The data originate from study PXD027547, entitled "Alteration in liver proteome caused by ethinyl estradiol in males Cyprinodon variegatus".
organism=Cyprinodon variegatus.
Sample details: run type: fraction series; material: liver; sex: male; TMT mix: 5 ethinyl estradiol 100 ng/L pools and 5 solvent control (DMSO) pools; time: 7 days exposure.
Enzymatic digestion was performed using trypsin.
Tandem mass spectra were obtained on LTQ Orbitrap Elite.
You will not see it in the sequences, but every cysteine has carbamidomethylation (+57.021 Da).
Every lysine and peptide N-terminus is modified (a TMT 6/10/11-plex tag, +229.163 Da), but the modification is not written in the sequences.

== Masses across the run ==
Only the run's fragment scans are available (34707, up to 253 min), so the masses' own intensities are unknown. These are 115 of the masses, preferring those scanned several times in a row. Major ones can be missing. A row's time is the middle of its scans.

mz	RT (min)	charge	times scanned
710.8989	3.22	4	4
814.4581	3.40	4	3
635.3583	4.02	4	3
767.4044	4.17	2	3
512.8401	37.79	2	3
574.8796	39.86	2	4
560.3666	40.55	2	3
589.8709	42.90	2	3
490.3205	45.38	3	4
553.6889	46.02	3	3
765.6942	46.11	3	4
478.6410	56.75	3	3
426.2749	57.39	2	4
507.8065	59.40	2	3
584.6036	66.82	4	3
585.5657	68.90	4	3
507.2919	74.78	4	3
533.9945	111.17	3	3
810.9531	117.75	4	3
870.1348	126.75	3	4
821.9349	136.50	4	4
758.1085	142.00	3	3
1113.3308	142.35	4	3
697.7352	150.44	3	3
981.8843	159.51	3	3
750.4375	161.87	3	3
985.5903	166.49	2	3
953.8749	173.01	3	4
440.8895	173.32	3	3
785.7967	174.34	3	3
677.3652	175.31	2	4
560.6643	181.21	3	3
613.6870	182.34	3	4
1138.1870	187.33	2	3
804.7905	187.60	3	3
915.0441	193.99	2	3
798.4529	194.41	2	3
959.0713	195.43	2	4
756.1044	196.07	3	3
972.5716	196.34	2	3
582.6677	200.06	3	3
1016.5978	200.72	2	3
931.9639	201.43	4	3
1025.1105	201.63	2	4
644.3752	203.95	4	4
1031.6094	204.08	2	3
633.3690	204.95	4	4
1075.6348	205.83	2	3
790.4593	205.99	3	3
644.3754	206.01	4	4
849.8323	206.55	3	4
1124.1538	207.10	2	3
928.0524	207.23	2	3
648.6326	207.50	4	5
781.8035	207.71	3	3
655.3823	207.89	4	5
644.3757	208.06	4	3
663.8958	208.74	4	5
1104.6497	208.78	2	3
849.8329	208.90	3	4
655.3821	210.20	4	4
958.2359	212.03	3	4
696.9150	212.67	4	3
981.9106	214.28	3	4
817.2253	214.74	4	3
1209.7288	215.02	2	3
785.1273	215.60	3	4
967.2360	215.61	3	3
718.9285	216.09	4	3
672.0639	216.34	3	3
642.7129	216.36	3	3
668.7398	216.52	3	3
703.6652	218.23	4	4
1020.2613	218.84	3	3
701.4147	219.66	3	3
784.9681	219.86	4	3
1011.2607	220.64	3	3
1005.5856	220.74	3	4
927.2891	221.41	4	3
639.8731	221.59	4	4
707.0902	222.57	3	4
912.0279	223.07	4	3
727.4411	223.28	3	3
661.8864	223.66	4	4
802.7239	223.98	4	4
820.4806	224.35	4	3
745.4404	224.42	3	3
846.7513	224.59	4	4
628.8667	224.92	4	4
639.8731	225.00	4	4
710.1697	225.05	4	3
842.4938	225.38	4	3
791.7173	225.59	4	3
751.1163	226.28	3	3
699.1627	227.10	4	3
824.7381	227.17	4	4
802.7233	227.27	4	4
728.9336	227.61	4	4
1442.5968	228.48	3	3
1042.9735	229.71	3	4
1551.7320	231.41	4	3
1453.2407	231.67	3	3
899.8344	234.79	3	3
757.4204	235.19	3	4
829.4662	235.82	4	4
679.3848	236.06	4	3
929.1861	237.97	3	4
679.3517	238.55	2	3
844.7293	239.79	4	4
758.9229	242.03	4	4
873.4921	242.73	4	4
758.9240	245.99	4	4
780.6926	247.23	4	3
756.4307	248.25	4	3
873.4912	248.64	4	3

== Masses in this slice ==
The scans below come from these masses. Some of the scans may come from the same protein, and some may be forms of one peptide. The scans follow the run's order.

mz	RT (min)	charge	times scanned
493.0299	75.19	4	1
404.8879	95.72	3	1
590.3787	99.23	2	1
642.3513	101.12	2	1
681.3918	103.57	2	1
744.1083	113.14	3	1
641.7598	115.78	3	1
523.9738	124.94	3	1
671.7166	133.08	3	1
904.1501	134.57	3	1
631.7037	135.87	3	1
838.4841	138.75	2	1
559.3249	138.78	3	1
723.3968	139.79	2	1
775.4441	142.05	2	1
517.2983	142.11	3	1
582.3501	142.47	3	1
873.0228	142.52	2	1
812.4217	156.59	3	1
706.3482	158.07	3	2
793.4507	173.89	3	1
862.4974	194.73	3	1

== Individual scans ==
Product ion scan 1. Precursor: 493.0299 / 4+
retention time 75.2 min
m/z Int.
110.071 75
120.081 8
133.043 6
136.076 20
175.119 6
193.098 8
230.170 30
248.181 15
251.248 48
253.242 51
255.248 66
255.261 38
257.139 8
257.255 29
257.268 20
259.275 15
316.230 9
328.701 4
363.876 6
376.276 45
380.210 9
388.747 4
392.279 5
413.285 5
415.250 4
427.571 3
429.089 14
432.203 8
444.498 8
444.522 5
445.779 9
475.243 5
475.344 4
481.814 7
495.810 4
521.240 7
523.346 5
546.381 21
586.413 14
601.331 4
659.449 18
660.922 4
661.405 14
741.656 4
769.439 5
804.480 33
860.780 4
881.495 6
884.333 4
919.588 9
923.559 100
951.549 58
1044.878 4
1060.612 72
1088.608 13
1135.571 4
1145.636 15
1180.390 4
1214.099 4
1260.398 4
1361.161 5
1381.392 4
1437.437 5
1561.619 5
Fragment assignments: y(1) 376.276, y(3) 546.381, y(4) 661.405, y(6) 881.495, b(3) 804.480, b(4) 951.549, b(5) 1088.608, b(6) 1145.636, b(8)+++ 475.243, a(4) 923.559, a(5) 1060.612, imm(H) 110.071, imm(F) 120.081, imm(C(cam)) 133.043, imm(Y) 136.076, intact tag 230.170
Likeliest peptide: KCGFHGYDGIK
Chance of being right: 0.99
Alternatives: none in contention
Source protein: Ketohexokinase (A0A3Q2CV54)

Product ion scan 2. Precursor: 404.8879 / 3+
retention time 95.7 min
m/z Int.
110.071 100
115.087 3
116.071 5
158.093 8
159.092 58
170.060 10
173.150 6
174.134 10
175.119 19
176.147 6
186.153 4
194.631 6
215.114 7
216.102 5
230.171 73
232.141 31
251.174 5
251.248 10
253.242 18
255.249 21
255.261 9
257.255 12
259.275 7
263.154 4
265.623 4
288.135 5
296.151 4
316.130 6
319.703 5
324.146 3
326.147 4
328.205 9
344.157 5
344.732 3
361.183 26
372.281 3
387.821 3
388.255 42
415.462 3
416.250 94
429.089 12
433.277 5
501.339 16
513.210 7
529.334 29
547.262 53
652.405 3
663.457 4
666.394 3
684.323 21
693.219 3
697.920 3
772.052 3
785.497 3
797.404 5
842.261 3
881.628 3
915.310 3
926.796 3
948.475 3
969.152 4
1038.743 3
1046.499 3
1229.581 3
Fragment assignments: y(1) 175.119, y(2) 232.141, y(3) 361.183, y(4) 547.262, y(5) 684.323, y(6) 797.404, b(1) 416.250, b(2) 529.334, b(3) 666.394, y(1)-NH3 158.093, y(2)-NH3 215.114, y(3)-NH3 344.157, y(4)-NH3++ 265.623, a(1) 388.255, a(2) 501.339, internal WE-CO 288.135, internal HW-CO 296.151, internal WE 316.130, internal HW 324.146, imm(H) 110.071, imm(W) 159.092, intact tag 230.171
Likeliest peptide: WIHWEGR
Chance of being right: 0.95
Alternatives: none in contention
Source protein: Ketohexokinase (A0A3Q2CV54)

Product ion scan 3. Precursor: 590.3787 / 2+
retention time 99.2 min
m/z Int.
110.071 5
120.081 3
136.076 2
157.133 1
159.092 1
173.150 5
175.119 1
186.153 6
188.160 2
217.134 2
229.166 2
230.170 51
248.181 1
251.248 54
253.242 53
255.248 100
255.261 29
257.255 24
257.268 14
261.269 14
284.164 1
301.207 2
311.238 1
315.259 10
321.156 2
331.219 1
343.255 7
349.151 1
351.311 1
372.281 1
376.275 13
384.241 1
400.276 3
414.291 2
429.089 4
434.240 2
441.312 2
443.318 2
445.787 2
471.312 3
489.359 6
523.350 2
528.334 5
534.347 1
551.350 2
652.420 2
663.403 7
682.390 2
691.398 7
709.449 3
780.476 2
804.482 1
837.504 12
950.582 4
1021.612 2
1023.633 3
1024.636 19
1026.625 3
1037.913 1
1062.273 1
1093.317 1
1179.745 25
Fragment assignments: y(1) 376.275, y(2) 489.359, y(3) 652.420, y(4) 709.449, y(5) 780.476, y(6) 837.504, b(1) 343.255, b(2) 400.276, b(3) 471.312, b(4) 528.334, b(5) 691.398, b(6) 804.482, a(1) 315.259, a(2) 372.281, a(3) 443.318, a(5) 663.403, p 1179.745, imm(Y) 136.076, intact tag 230.170
Likeliest peptide: IGAGYLK
Chance of being right: 0.90
Alternatives: none in contention
Source protein: Lumican (A0A3Q2CW06)

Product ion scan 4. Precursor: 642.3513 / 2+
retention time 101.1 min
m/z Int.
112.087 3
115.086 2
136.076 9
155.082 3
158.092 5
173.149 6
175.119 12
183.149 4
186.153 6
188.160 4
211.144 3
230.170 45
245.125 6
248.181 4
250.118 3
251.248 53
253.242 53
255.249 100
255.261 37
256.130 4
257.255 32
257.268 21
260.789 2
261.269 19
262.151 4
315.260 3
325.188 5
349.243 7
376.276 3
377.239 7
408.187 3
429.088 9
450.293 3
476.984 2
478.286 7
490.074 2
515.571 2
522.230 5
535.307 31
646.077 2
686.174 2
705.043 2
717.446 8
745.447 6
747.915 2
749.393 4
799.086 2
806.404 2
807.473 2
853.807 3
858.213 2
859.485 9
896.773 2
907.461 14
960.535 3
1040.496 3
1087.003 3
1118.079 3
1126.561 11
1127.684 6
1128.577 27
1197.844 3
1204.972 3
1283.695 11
Fragment assignments: y(1) 175.119, y(2) 262.151, y(6) 749.393, y(8) 907.461, b(1) 377.239, b(2) 478.286, b(3) 535.307, b(5) 745.447, b(6) 859.485, y(1)-NH3 158.092, y(2)-NH3 245.125, y(3)-NH3 408.187, y(4)-NH3 522.230, a(1) 349.243, a(2) 450.293, a(5) 717.446, p 1283.695, internal TGP 256.130, internal PLN 325.188, imm(R-NH3) 112.087, imm(Y) 136.076, intact tag 230.170
Likeliest peptide: FTGPLNYSR
Chance of being right: 0.99
Alternatives: none in contention
Source protein: Lumican (A0A3Q2CW06)

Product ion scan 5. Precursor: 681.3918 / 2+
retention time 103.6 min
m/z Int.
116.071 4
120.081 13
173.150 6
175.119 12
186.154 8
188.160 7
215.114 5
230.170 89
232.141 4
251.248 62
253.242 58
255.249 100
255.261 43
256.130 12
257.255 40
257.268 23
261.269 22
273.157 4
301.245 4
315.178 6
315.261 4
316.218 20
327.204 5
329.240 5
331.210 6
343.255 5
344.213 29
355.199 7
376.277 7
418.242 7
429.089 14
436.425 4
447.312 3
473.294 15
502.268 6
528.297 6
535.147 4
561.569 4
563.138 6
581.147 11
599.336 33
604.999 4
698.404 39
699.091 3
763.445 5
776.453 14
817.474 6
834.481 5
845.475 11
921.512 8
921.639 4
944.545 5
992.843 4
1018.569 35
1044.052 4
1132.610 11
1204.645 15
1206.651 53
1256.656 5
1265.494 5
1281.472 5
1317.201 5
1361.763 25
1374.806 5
Fragment assignments: y(1) 175.119, y(2) 232.141, y(3) 331.210, y(4) 418.242, y(7) 763.445, y(8) 834.481, y(9) 921.512, y(10) 1018.569, b(1) 344.213, b(3) 528.297, b(4) 599.336, b(5) 698.404, b(6) 845.475, b(7) 944.545, y(2)-NH3 215.114, a(1) 316.218, a(6) 817.474, internal PSA 256.130, internal PSAV 355.199, internal PSAVF 502.268, imm(F) 120.081, intact tag 230.170
Likeliest peptide: NPSAVFVSVGR
Chance of being right: 0.99
Alternatives: none in contention
Source protein: Gamma-glutamylcyclotransferase a (A0A3Q2DGF6)

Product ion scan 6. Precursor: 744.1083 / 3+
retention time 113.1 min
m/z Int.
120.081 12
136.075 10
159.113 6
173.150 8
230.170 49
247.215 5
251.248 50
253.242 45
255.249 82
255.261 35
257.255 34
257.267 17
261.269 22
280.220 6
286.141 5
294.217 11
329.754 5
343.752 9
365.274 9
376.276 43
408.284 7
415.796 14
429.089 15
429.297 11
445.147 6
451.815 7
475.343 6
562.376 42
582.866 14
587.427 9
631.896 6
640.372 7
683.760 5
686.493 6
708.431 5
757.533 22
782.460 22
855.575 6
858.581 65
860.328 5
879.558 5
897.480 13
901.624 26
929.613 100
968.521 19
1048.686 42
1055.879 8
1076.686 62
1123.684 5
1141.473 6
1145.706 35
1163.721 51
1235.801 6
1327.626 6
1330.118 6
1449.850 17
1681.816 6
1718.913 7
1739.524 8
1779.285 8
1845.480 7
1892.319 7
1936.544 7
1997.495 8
Fragment assignments: y(1) 376.276, y(2) 475.343, y(3) 562.376, y(5) 782.460, y(6) 897.480, y(7) 968.521, b(1) 587.427, b(1)++ 294.217, b(2) 686.493, b(2)++ 343.752, b(3) 757.533, b(4) 858.581, b(5) 929.613, b(6) 1076.686, b(7) 1163.721, b(8)++ 631.896, b(7)-H2O 1145.706, a(5) 901.624, a(6) 1048.686, internal VAD 286.141, imm(F) 120.081, imm(Y) 136.075, intact tag 230.170
Likeliest peptide: KVATAFSVADGYSVK
Chance of being right: 0.99
Alternatives: none in contention
Source protein: WD repeat domain 1 (A0A3Q2DVI0)

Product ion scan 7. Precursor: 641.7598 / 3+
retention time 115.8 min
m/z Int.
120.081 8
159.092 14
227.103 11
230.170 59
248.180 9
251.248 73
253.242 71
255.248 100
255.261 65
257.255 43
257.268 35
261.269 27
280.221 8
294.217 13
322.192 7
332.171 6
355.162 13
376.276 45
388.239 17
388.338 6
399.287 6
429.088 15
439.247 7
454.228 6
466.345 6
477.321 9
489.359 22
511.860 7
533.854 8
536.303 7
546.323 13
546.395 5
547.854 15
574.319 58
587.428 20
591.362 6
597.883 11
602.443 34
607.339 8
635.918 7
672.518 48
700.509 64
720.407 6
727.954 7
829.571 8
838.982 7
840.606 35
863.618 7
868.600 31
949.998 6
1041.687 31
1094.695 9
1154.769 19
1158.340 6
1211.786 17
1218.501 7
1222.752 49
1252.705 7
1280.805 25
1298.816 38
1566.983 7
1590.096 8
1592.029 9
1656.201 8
Fragment assignments: y(1) 376.276, y(2) 489.359, y(3) 602.443, y(5) 829.571, b(1) 587.428, b(1)++ 294.217, b(2) 700.509, b(3)++ 399.287, b(4) 868.600, b(6) 1094.695, b(6)++ 547.854, b(7) 1222.752, a(2) 672.518, a(4) 840.606, internal PEQ 355.162, internal PEQV 454.228, intact tag 230.170
Likeliest peptide: KLPAPEQVLLK
Chance of being right: 0.99
Alternatives: none in contention
Source protein: Insulin-like growth factor 2 mRNA binding protein 2a (A0A3Q2DR12)

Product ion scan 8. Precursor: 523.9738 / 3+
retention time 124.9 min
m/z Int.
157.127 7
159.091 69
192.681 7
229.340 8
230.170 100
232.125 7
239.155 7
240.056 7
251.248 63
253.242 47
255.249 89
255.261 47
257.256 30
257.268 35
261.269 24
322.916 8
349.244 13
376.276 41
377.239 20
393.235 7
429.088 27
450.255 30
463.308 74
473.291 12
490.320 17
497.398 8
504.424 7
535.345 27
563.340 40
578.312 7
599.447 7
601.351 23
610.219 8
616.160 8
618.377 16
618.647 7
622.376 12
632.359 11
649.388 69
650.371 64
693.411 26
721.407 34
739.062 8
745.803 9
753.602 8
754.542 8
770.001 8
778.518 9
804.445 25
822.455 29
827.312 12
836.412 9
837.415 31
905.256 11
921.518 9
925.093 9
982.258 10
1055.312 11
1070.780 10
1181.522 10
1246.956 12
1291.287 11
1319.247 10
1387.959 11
Fragment assignments: y(1) 376.276, y(2) 463.308, y(3) 649.388, b(1) 393.235, b(2) 450.255, b(3) 563.340, b(4) 650.371, b(5) 721.407, b(6) 822.455, b(7) 921.518, b(4)-H2O 632.359, b(6)-H2O 804.445, a(3) 535.345, a(4) 622.376, a(5) 693.411, imm(W) 159.091, intact tag 230.170
Likeliest peptide: YGLSATVWSK
Chance of being right: 0.99
Alternatives: none in contention
Source protein: Aldehyde dehydrogenase 8 family, member A1 (A0A3Q2C7C0)

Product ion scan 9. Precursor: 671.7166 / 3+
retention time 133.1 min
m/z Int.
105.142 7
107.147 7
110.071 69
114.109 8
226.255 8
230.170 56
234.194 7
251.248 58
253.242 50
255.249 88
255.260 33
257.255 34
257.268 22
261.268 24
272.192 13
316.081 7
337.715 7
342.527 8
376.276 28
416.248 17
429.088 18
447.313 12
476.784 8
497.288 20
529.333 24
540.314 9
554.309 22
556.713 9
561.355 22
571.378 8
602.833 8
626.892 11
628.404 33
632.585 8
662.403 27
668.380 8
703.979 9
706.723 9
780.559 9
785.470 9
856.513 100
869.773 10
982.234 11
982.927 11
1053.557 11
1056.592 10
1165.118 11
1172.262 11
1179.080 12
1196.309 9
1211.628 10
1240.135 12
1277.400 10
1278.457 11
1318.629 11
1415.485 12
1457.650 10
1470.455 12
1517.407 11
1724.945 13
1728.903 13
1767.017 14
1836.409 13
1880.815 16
Fragment assignments: y(1) 376.276, y(2) 447.313, y(3) 561.355, y(4) 662.403, b(1) 416.248, b(2) 529.333, b(3) 628.404, b(5) 856.513, b(6)++ 497.288, b(7)++ 554.309, imm(H) 110.071, intact tag 230.170
Likeliest peptide: WLVLDHNMITNAK
Chance of being right: 0.99
Alternatives: none in contention
Source protein: Lumican (A0A3Q2CW06)

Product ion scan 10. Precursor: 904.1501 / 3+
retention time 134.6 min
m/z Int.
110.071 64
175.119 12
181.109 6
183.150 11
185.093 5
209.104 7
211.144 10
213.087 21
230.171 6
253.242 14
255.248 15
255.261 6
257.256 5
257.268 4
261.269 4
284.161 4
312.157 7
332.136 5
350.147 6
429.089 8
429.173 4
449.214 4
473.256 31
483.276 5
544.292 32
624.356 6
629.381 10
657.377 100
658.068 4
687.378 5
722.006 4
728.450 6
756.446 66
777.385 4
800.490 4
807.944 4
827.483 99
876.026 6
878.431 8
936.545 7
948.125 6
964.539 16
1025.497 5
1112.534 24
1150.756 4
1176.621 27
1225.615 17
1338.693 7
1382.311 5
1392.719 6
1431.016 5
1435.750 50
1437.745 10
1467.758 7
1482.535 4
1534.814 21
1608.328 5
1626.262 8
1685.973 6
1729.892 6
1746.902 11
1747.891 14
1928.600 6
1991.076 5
Fragment assignments: y(1) 175.119, y(8) 777.385, y(9) 878.431, y(10) 1025.497, y(11) 1112.534, y(12) 1225.615, y(13) 1338.693, y(14) 1435.750, y(15) 1534.814, y(17) 1746.902, b(3) 473.256, b(4) 544.292, b(5) 657.377, b(6) 756.446, b(7) 827.483, b(8) 964.539, b(10) 1176.621, b(18) 1991.076, a(5) 629.381, a(6) 728.450, a(8) 936.545, internal AH-CO 181.109, internal PL-CO 183.150, internal PD-CO 185.093, internal AH 209.104, internal PL 211.144, internal PD 213.087, internal PDV 312.157, internal HPD 350.147, internal HPDV 449.214, imm(H) 110.071, intact tag 230.171, y(17) isotope 1747.891
Likeliest peptide: AGDALVAHPDVPLISFTGSTGTAQR
Chance of being right: 0.99
Alternatives: none in contention
Source protein: Aldehyde dehydrogenase 8 family, member A1 (A0A3Q2C7C0)

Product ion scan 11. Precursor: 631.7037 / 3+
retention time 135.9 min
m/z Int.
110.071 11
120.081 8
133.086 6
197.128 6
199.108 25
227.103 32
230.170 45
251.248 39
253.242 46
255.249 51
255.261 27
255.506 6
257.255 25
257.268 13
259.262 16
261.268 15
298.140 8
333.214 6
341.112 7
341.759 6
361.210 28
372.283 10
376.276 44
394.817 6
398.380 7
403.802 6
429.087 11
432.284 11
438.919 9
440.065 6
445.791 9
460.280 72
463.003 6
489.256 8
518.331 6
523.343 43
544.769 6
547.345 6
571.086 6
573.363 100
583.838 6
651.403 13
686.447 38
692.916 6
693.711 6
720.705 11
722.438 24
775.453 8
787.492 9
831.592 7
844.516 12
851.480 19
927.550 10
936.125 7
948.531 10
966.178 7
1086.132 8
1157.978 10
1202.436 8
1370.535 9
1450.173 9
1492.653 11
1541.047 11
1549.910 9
Fragment assignments: y(1) 376.276, y(2) 523.343, y(3) 651.403, y(4) 722.438, y(5) 851.480, y(6) 948.531, b(1) 361.210, b(2) 460.280, b(3) 573.363, b(4) 686.447, b(5) 787.492, b(6) 844.516, b(7)-H2O 927.550, a(1) 333.214, a(2) 432.284, internal TP 199.108, internal PE 227.103, internal PEA 298.140, imm(F) 120.081, intact tag 230.170
Likeliest peptide: MVIITGTPEAQFK
Chance of being right: 0.99
Alternatives: none in contention
Source protein: Insulin-like growth factor 2 mRNA binding protein 2a (A0A3Q2DR12)

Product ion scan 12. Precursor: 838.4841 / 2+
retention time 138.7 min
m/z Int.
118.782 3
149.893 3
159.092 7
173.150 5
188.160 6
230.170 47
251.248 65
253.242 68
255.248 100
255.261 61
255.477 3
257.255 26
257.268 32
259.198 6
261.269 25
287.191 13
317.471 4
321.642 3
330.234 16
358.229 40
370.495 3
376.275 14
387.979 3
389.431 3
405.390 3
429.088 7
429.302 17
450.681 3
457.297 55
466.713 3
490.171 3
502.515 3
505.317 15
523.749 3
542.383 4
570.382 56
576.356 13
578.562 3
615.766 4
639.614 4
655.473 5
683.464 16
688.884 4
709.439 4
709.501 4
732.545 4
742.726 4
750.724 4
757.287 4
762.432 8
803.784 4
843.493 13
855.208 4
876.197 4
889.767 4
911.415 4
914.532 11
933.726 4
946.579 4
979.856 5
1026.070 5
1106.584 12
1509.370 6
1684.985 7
Fragment assignments: y(1) 376.275, y(2) 505.317, y(3) 576.356, y(4) 762.432, y(7) 1106.584, b(1) 287.191, b(2) 358.229, b(3) 457.297, b(4) 570.382, b(5) 683.464, b(6) 843.493, b(7) 914.532, a(1) 259.198, a(2) 330.234, a(3) 429.302, a(4) 542.383, a(5) 655.473, imm(W) 159.092, intact tag 230.170
Likeliest peptide: GAVLICAWAEK
Chance of being right: 0.99
Alternatives: none in contention
Source protein: Ketohexokinase (A0A3Q2CV54)

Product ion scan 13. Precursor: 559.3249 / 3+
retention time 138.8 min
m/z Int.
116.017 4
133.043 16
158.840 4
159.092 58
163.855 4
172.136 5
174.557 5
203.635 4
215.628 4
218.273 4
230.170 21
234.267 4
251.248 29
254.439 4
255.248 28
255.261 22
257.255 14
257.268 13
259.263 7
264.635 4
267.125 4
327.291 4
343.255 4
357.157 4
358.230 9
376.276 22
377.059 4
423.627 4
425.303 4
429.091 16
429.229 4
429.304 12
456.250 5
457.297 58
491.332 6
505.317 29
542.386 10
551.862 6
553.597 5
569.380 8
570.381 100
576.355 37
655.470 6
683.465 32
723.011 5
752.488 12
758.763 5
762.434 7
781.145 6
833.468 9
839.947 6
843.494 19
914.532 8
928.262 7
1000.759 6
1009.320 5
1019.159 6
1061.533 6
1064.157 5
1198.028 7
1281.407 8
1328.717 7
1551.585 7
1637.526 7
The same neutral mass as scan 12, at another charge and at about the same time. Recurring here: that scan's b(4), b(5), b(6), b(7), y(1), y(2), y(3) and y(4).
Fragment assignments: y(1) 376.276, y(2) 505.317, y(3) 576.355, y(4) 762.434, y(5) 833.468, b(2) 358.230, b(3) 457.297, b(4) 570.381, b(5) 683.465, b(6) 843.494, b(7) 914.532, a(3) 429.304, a(4) 542.386, a(5) 655.470, imm(C(cam)) 133.043, imm(W) 159.092, intact tag 230.170
Likeliest peptide: GAVLICAWAEK
Chance of being right: 0.99
Alternatives: none in contention
Source protein: Ketohexokinase (A0A3Q2CV54)

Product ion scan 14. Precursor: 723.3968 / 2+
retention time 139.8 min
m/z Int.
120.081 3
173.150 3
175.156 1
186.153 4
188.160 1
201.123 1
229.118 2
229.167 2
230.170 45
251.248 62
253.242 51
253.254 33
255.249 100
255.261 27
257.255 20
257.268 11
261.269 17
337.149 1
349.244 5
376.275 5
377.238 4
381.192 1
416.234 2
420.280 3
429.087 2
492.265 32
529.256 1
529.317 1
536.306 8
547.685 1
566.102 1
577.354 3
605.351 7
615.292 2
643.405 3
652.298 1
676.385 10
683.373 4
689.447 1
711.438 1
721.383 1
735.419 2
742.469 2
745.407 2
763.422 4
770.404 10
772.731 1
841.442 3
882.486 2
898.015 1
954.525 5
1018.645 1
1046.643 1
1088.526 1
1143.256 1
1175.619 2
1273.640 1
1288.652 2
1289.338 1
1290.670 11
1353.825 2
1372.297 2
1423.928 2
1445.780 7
Fragment assignments: y(1) 376.275, y(2) 536.306, y(3) 683.373, y(4) 770.404, y(5) 841.442, y(6) 954.525, b(1) 377.238, b(2) 492.265, b(3) 605.351, b(4) 676.385, b(5) 763.422, b(5)-H2O 745.407, a(1) 349.244, a(3) 577.354, a(5) 735.419, p 1445.780, imm(F) 120.081, intact tag 230.170
Likeliest peptide: FDLASFCK
Chance of being right: 0.99
Alternatives: none in contention
Source protein: Lumican (A0A3Q2CW06)

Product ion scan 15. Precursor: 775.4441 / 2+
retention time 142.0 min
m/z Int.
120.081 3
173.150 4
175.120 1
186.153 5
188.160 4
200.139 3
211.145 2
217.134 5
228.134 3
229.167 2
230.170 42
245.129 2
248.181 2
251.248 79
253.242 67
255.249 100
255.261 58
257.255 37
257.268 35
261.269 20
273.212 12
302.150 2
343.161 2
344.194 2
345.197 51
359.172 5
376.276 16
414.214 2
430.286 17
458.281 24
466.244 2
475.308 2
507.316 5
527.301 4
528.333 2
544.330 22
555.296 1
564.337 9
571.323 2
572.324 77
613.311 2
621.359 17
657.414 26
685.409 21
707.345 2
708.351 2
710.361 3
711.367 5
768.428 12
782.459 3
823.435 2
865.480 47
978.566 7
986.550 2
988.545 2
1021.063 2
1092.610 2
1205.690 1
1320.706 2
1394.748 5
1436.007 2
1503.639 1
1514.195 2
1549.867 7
Fragment assignments: y(1) 376.276, y(2) 507.316, y(3) 564.337, y(4) 621.359, y(5) 768.428, y(6) 865.480, y(7) 978.566, y(8) 1092.610, y(9) 1205.690, b(1) 345.197, b(2) 458.281, b(3) 572.324, b(4) 685.409, b(5) 782.459, b(7) 986.550, b(3)-NH3 555.296, a(2) 430.286, a(3) 544.330, a(4) 657.414, internal PFG 302.150, internal PFGG 359.172, imm(F) 120.081, intact tag 230.170
Likeliest peptide: DLNLPFGGMK
Chance of being right: 0.99
Alternatives: none in contention
Source protein: Aldehyde dehydrogenase 8 family, member A1 (A0A3Q2C7C0)

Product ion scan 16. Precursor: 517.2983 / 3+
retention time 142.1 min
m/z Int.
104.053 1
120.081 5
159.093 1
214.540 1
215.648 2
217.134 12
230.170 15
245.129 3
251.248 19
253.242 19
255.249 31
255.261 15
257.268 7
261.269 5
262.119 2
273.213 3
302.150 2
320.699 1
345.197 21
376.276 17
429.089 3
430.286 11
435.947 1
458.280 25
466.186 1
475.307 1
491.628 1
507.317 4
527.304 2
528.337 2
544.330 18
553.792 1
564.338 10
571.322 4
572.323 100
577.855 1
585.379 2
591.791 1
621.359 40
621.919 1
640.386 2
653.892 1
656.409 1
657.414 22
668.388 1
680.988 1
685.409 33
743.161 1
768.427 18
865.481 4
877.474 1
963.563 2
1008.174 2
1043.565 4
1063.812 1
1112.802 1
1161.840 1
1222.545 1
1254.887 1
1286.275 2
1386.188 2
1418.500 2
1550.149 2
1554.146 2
The same neutral mass as scan 15, in a different charge state and at about the same time. Recurring here: scan 15's b(3), b(4), y(1), y(2), y(3), y(4), y(5) and y(6).
Fragment assignments: y(1) 376.276, y(2) 507.317, y(3) 564.338, y(4) 621.359, y(5) 768.427, y(6) 865.481, b(1) 345.197, b(2) 458.280, b(3) 572.323, b(4) 685.409, b(8) 1043.565, b(4)-NH3 668.388, a(2) 430.286, a(3) 544.330, a(4) 657.414, internal PF-CO 217.134, internal PF 245.129, internal FGG 262.119, internal PFG 302.150, imm(M) 104.053, imm(F) 120.081, intact tag 230.170
Likeliest peptide: DLNLPFGGMK
Chance of being right: 0.99
Alternatives: none in contention
Source protein: Aldehyde dehydrogenase 8 family, member A1 (A0A3Q2C7C0)

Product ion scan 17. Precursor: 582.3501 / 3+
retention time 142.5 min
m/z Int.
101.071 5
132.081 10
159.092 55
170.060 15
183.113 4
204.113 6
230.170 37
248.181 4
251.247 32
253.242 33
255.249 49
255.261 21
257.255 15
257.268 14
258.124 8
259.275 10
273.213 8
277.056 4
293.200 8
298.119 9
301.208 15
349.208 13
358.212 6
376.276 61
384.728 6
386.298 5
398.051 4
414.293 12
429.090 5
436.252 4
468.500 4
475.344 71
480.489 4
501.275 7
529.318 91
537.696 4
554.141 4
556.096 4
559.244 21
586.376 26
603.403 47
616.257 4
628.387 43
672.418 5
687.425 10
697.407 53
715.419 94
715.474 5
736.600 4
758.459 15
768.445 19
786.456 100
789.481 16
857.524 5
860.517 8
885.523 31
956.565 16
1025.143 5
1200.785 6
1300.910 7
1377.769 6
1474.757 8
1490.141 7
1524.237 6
Fragment assignments: y(1) 376.276, y(2) 475.344, y(3) 603.403, y(4) 789.481, y(5) 860.517, b(1) 301.208, b(2) 414.293, b(3) 529.318, b(4) 628.387, b(5) 715.419, b(6) 786.456, b(7) 885.523, b(8) 956.565, y(3)-NH3 586.376, b(5)-H2O 697.407, b(6)-H2O 768.445, a(1) 273.213, a(2) 386.298, a(5) 687.425, a(6) 758.459, a(7) 857.524, internal AW 258.124, imm(Q) 101.071, imm(W) 159.092, intact tag 230.170
Likeliest peptide: AIDVSAVAWQVK
Chance of being right: 0.99
Alternatives: none in contention
Source protein: Ketohexokinase (A0A3Q2CV54)

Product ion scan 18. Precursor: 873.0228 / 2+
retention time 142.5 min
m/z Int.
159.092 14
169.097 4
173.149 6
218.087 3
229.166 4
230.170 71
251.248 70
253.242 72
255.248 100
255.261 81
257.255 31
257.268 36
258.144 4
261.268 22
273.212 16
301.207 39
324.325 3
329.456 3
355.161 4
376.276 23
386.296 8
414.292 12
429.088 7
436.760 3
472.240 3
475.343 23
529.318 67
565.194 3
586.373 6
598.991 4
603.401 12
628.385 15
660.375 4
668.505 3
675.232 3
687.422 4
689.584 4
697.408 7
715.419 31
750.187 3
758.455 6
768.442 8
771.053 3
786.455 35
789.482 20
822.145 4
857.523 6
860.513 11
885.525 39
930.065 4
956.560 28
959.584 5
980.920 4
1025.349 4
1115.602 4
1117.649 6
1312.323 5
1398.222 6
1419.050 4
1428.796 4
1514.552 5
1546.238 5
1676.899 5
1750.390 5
Same neutral mass as scan 17, in a different charge state and at about the same time. Recurring here: scan 17's b(6), b(7), b(8), y(1), y(2), y(3), y(4) and y(5).
Fragment assignments: y(1) 376.276, y(2) 475.343, y(3) 603.401, y(4) 789.482, y(5) 860.513, y(6) 959.584, y(8) 1117.649, b(1) 301.207, b(2) 414.292, b(3) 529.318, b(4) 628.385, b(5) 715.419, b(6) 786.455, b(7) 885.525, b(8) 956.560, y(3)-NH3 586.373, b(5)-H2O 697.408, b(6)-H2O 768.442, a(1) 273.212, a(2) 386.296, a(5) 687.422, a(6) 758.455, a(7) 857.523, internal VSA 258.144, imm(W) 159.092, intact tag 230.170
Likeliest peptide: AIDVSAVAWQVK
Chance of being right: 0.99
Alternatives: none in contention
Source protein: Ketohexokinase (A0A3Q2CV54)

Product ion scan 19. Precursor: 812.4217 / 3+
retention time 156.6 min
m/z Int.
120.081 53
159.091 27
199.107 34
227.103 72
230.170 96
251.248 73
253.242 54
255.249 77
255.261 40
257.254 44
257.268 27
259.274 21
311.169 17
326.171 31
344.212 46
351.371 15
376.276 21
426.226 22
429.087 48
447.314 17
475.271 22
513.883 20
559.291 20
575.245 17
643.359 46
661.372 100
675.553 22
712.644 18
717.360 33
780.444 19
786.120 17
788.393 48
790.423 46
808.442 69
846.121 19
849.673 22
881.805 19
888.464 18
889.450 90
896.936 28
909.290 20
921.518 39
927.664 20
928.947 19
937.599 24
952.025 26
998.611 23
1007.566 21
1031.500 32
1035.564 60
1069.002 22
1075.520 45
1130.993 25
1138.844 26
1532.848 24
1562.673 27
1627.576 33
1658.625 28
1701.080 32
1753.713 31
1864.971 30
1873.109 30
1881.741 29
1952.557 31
Fragment assignments: y(5) 559.291, y(7) 717.360, y(8) 788.393, y(9) 889.450, y(10) 1075.520, b(3) 475.271, b(5) 661.372, b(6) 808.442, b(7) 921.518, b(8) 1035.564, b(5)-H2O 643.359, b(6)-H2O 790.423, a(6) 780.444, a(8) 1007.566, internal PEV 326.171, imm(F) 120.081, imm(W) 159.091, intact tag 230.170
Likeliest peptide: SASVSFLNPEVWTASAAQQGR
Chance of being right: 0.99
Alternatives: none in contention
Source protein: Crystallin, zeta (quinone reductase)-like 1 (A0A3Q2D9K8)

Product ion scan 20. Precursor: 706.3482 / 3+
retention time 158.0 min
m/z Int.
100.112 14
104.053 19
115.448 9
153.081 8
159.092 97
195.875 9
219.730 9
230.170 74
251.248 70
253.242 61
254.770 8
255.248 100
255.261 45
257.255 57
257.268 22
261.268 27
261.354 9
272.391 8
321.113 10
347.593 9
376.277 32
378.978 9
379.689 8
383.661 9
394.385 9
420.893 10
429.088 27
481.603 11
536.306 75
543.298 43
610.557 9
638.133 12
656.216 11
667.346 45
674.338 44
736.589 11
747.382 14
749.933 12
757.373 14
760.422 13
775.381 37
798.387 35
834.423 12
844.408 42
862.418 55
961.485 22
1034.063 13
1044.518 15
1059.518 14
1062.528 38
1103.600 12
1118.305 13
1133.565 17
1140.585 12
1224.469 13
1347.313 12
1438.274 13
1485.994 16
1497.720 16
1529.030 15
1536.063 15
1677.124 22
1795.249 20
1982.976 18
Fragment assignments: y(1) 376.277, y(2) 536.306, y(3) 667.346, y(4) 798.387, b(3) 543.298, b(4) 674.338, b(5) 775.381, b(6) 862.418, b(7) 961.485, b(8) 1062.528, b(9) 1133.565, b(5)-H2O 757.373, b(6)-H2O 844.408, b(8)-H2O 1044.518, a(6) 834.423, imm(M) 104.053, imm(W) 159.092, intact tag 230.170
Likeliest peptide: PSEMTSVTAWMMCK
Chance of being right: 0.99
Alternatives: none in contention
Source protein: Aldehyde dehydrogenase 8 family, member A1 (A0A3Q2C7C0)

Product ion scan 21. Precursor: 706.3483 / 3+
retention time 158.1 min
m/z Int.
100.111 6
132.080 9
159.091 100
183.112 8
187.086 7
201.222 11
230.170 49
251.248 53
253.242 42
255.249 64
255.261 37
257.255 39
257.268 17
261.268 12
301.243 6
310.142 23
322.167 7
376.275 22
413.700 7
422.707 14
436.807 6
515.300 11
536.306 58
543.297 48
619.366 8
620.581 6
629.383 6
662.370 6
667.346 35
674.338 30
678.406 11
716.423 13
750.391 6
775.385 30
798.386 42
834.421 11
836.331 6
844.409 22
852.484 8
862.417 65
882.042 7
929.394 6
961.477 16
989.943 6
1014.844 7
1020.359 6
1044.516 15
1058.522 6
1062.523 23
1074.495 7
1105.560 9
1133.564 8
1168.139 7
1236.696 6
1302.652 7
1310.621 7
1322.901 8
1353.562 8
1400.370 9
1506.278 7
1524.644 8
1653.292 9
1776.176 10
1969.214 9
The same precursor as scan 20 and at about the same time. Shared peaks include that scan's b(6), b(7), b(8), b(9), y(1), y(2), y(3) and y(4).
Fragment assignments: y(1) 376.275, y(2) 536.306, y(3) 667.346, y(4) 798.386, b(3) 543.297, b(4) 674.338, b(5) 775.385, b(6) 862.417, b(7) 961.477, b(8) 1062.523, b(9) 1133.564, b(6)-H2O 844.409, b(8)-H2O 1044.516, a(3) 515.300, a(6) 834.421, imm(W) 159.091, intact tag 230.170
Likeliest peptide: PSEMTSVTAWMMCK
Chance of being right: 0.99
Alternatives: none in contention
Source protein: Aldehyde dehydrogenase 8 family, member A1 (A0A3Q2C7C0)

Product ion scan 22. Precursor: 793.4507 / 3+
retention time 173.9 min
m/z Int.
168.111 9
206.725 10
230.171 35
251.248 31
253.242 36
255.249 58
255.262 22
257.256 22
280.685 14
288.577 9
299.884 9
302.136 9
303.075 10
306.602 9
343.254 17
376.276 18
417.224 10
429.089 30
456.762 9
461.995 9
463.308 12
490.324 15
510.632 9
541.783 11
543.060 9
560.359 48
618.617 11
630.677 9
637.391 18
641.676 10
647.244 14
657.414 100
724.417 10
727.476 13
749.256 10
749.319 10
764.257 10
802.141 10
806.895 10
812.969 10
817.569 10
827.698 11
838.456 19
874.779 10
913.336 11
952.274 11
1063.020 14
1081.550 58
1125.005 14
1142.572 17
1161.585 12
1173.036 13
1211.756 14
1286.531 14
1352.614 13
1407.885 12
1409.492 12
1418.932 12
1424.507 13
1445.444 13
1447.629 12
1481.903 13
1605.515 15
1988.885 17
Fragment assignments: y(1) 376.276, y(2) 463.308, y(3) 560.359, y(3)++ 280.685, y(4) 657.414, b(1) 343.254, b(2) 490.324, b(3) 637.391, b(4) 724.417, b(5) 838.456, b(7) 1081.550, internal TEA 302.136, intact tag 230.171
Likeliest peptide: LFFSNNEITEAIIPPSK
Chance of being right: 0.99
Alternatives: none in contention
Source protein: Lumican (A0A3Q2CW06)

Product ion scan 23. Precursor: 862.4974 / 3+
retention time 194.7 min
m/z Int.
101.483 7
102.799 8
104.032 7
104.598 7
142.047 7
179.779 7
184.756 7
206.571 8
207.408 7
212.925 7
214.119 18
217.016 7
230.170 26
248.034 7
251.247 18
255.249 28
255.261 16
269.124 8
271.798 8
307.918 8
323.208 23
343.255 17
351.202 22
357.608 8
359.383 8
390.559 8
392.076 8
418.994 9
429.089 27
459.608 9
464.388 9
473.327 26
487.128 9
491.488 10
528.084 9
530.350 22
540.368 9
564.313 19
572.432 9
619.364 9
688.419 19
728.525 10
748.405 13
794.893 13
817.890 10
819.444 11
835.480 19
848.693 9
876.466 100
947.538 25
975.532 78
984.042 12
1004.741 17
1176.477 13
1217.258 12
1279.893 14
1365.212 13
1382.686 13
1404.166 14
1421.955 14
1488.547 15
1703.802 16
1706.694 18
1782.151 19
Fragment assignments: y(2) 473.327, y(3) 530.350, y(5) 688.419, y(6) 835.480, b(1) 343.255, b(3) 619.364, b(4) 748.405, b(5) 819.444, b(6) 876.466, b(7) 975.532, a(7) 947.538, internal GVPP 351.202, internal PPGVVN 564.313, intact tag 230.170
Likeliest peptide: LFEEAGVPPGVVNIVFGTGPK
Chance of being right: 0.99
Alternatives: none in contention
Source protein: Aldehyde dehydrogenase 8 family, member A1 (A0A3Q2C7C0)

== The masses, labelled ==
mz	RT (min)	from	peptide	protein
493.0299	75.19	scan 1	KCGFHGYDGIK	Ketohexokinase (A0A3Q2CV54)
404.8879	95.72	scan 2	WIHWEGR	Ketohexokinase (A0A3Q2CV54)
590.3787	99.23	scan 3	IGAGYLK	Lumican (A0A3Q2CW06)
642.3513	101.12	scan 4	FTGPLNYSR	Lumican (A0A3Q2CW06)
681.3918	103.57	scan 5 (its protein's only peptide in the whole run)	NPSAVFVSVGR	Gamma-glutamylcyclotransferase a (A0A3Q2DGF6) (rests on one peptide)
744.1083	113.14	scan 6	KVATAFSVADGYSVK	WD repeat domain 1 (A0A3Q2DVI0)
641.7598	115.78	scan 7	KLPAPEQVLLK	Insulin-like growth factor 2 mRNA binding protein 2a (A0A3Q2DR12)
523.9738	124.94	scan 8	YGLSATVWSK	Aldehyde dehydrogenase 8 family, member A1 (A0A3Q2C7C0)
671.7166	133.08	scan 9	WLVLDHNMITNAK	Lumican (A0A3Q2CW06)
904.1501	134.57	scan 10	AGDALVAHPDVPLISFTGSTGTAQR	Aldehyde dehydrogenase 8 family, member A1 (A0A3Q2C7C0)
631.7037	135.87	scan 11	MVIITGTPEAQFK	Insulin-like growth factor 2 mRNA binding protein 2a (A0A3Q2DR12)
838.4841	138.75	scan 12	GAVLICAWAEK	Ketohexokinase (A0A3Q2CV54)
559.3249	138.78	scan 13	GAVLICAWAEK	Ketohexokinase (A0A3Q2CV54)
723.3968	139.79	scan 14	FDLASFCK	Lumican (A0A3Q2CW06)
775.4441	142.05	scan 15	DLNLPFGGMK	Aldehyde dehydrogenase 8 family, member A1 (A0A3Q2C7C0)
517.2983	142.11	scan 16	DLNLPFGGMK	Aldehyde dehydrogenase 8 family, member A1 (A0A3Q2C7C0)
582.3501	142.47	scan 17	AIDVSAVAWQVK	Ketohexokinase (A0A3Q2CV54)
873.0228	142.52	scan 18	AIDVSAVAWQVK	Ketohexokinase (A0A3Q2CV54)
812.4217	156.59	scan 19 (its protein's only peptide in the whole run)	SASVSFLNPEVWTASAAQQGR	Crystallin, zeta (quinone reductase)-like 1 (A0A3Q2D9K8) (rests on one peptide)
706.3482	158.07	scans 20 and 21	PSEMTSVTAWMMCK	Aldehyde dehydrogenase 8 family, member A1 (A0A3Q2C7C0)
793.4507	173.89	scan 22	LFFSNNEITEAIIPPSK	Lumican (A0A3Q2CW06)
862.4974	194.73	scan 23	LFEEAGVPPGVVNIVFGTGPK	Aldehyde dehydrogenase 8 family, member A1 (A0A3Q2C7C0)

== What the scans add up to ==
- Scans 1, 2, 12, 13, 17 and 18: 4 peptides of Ketohexokinase (A0A3Q2CV54). These scans cover residues 81-92, 136-142, 219-229 and 289-299 of its 301 residues.
- Scans 3, 4, 9, 14 and 22: 5 peptides of Lumican (A0A3Q2CW06). These scans cover residues 96-108, 123-139, 224-230 and 293-309 of its 342 residues.
- Scans 7 and 11: 2 peptides of Insulin-like growth factor 2 mRNA binding protein 2a (A0A3Q2DR12). These scans cover residues 26-36 and 485-497 of its 611 residues.
- Scans 8, 10, 15, 16, 20, 21 and 23: 5 peptides of Aldehyde dehydrogenase 8 family, member A1 (A0A3Q2C7C0). These scans cover residues 158-217, 396-405 and 431-440 of its 466 residues.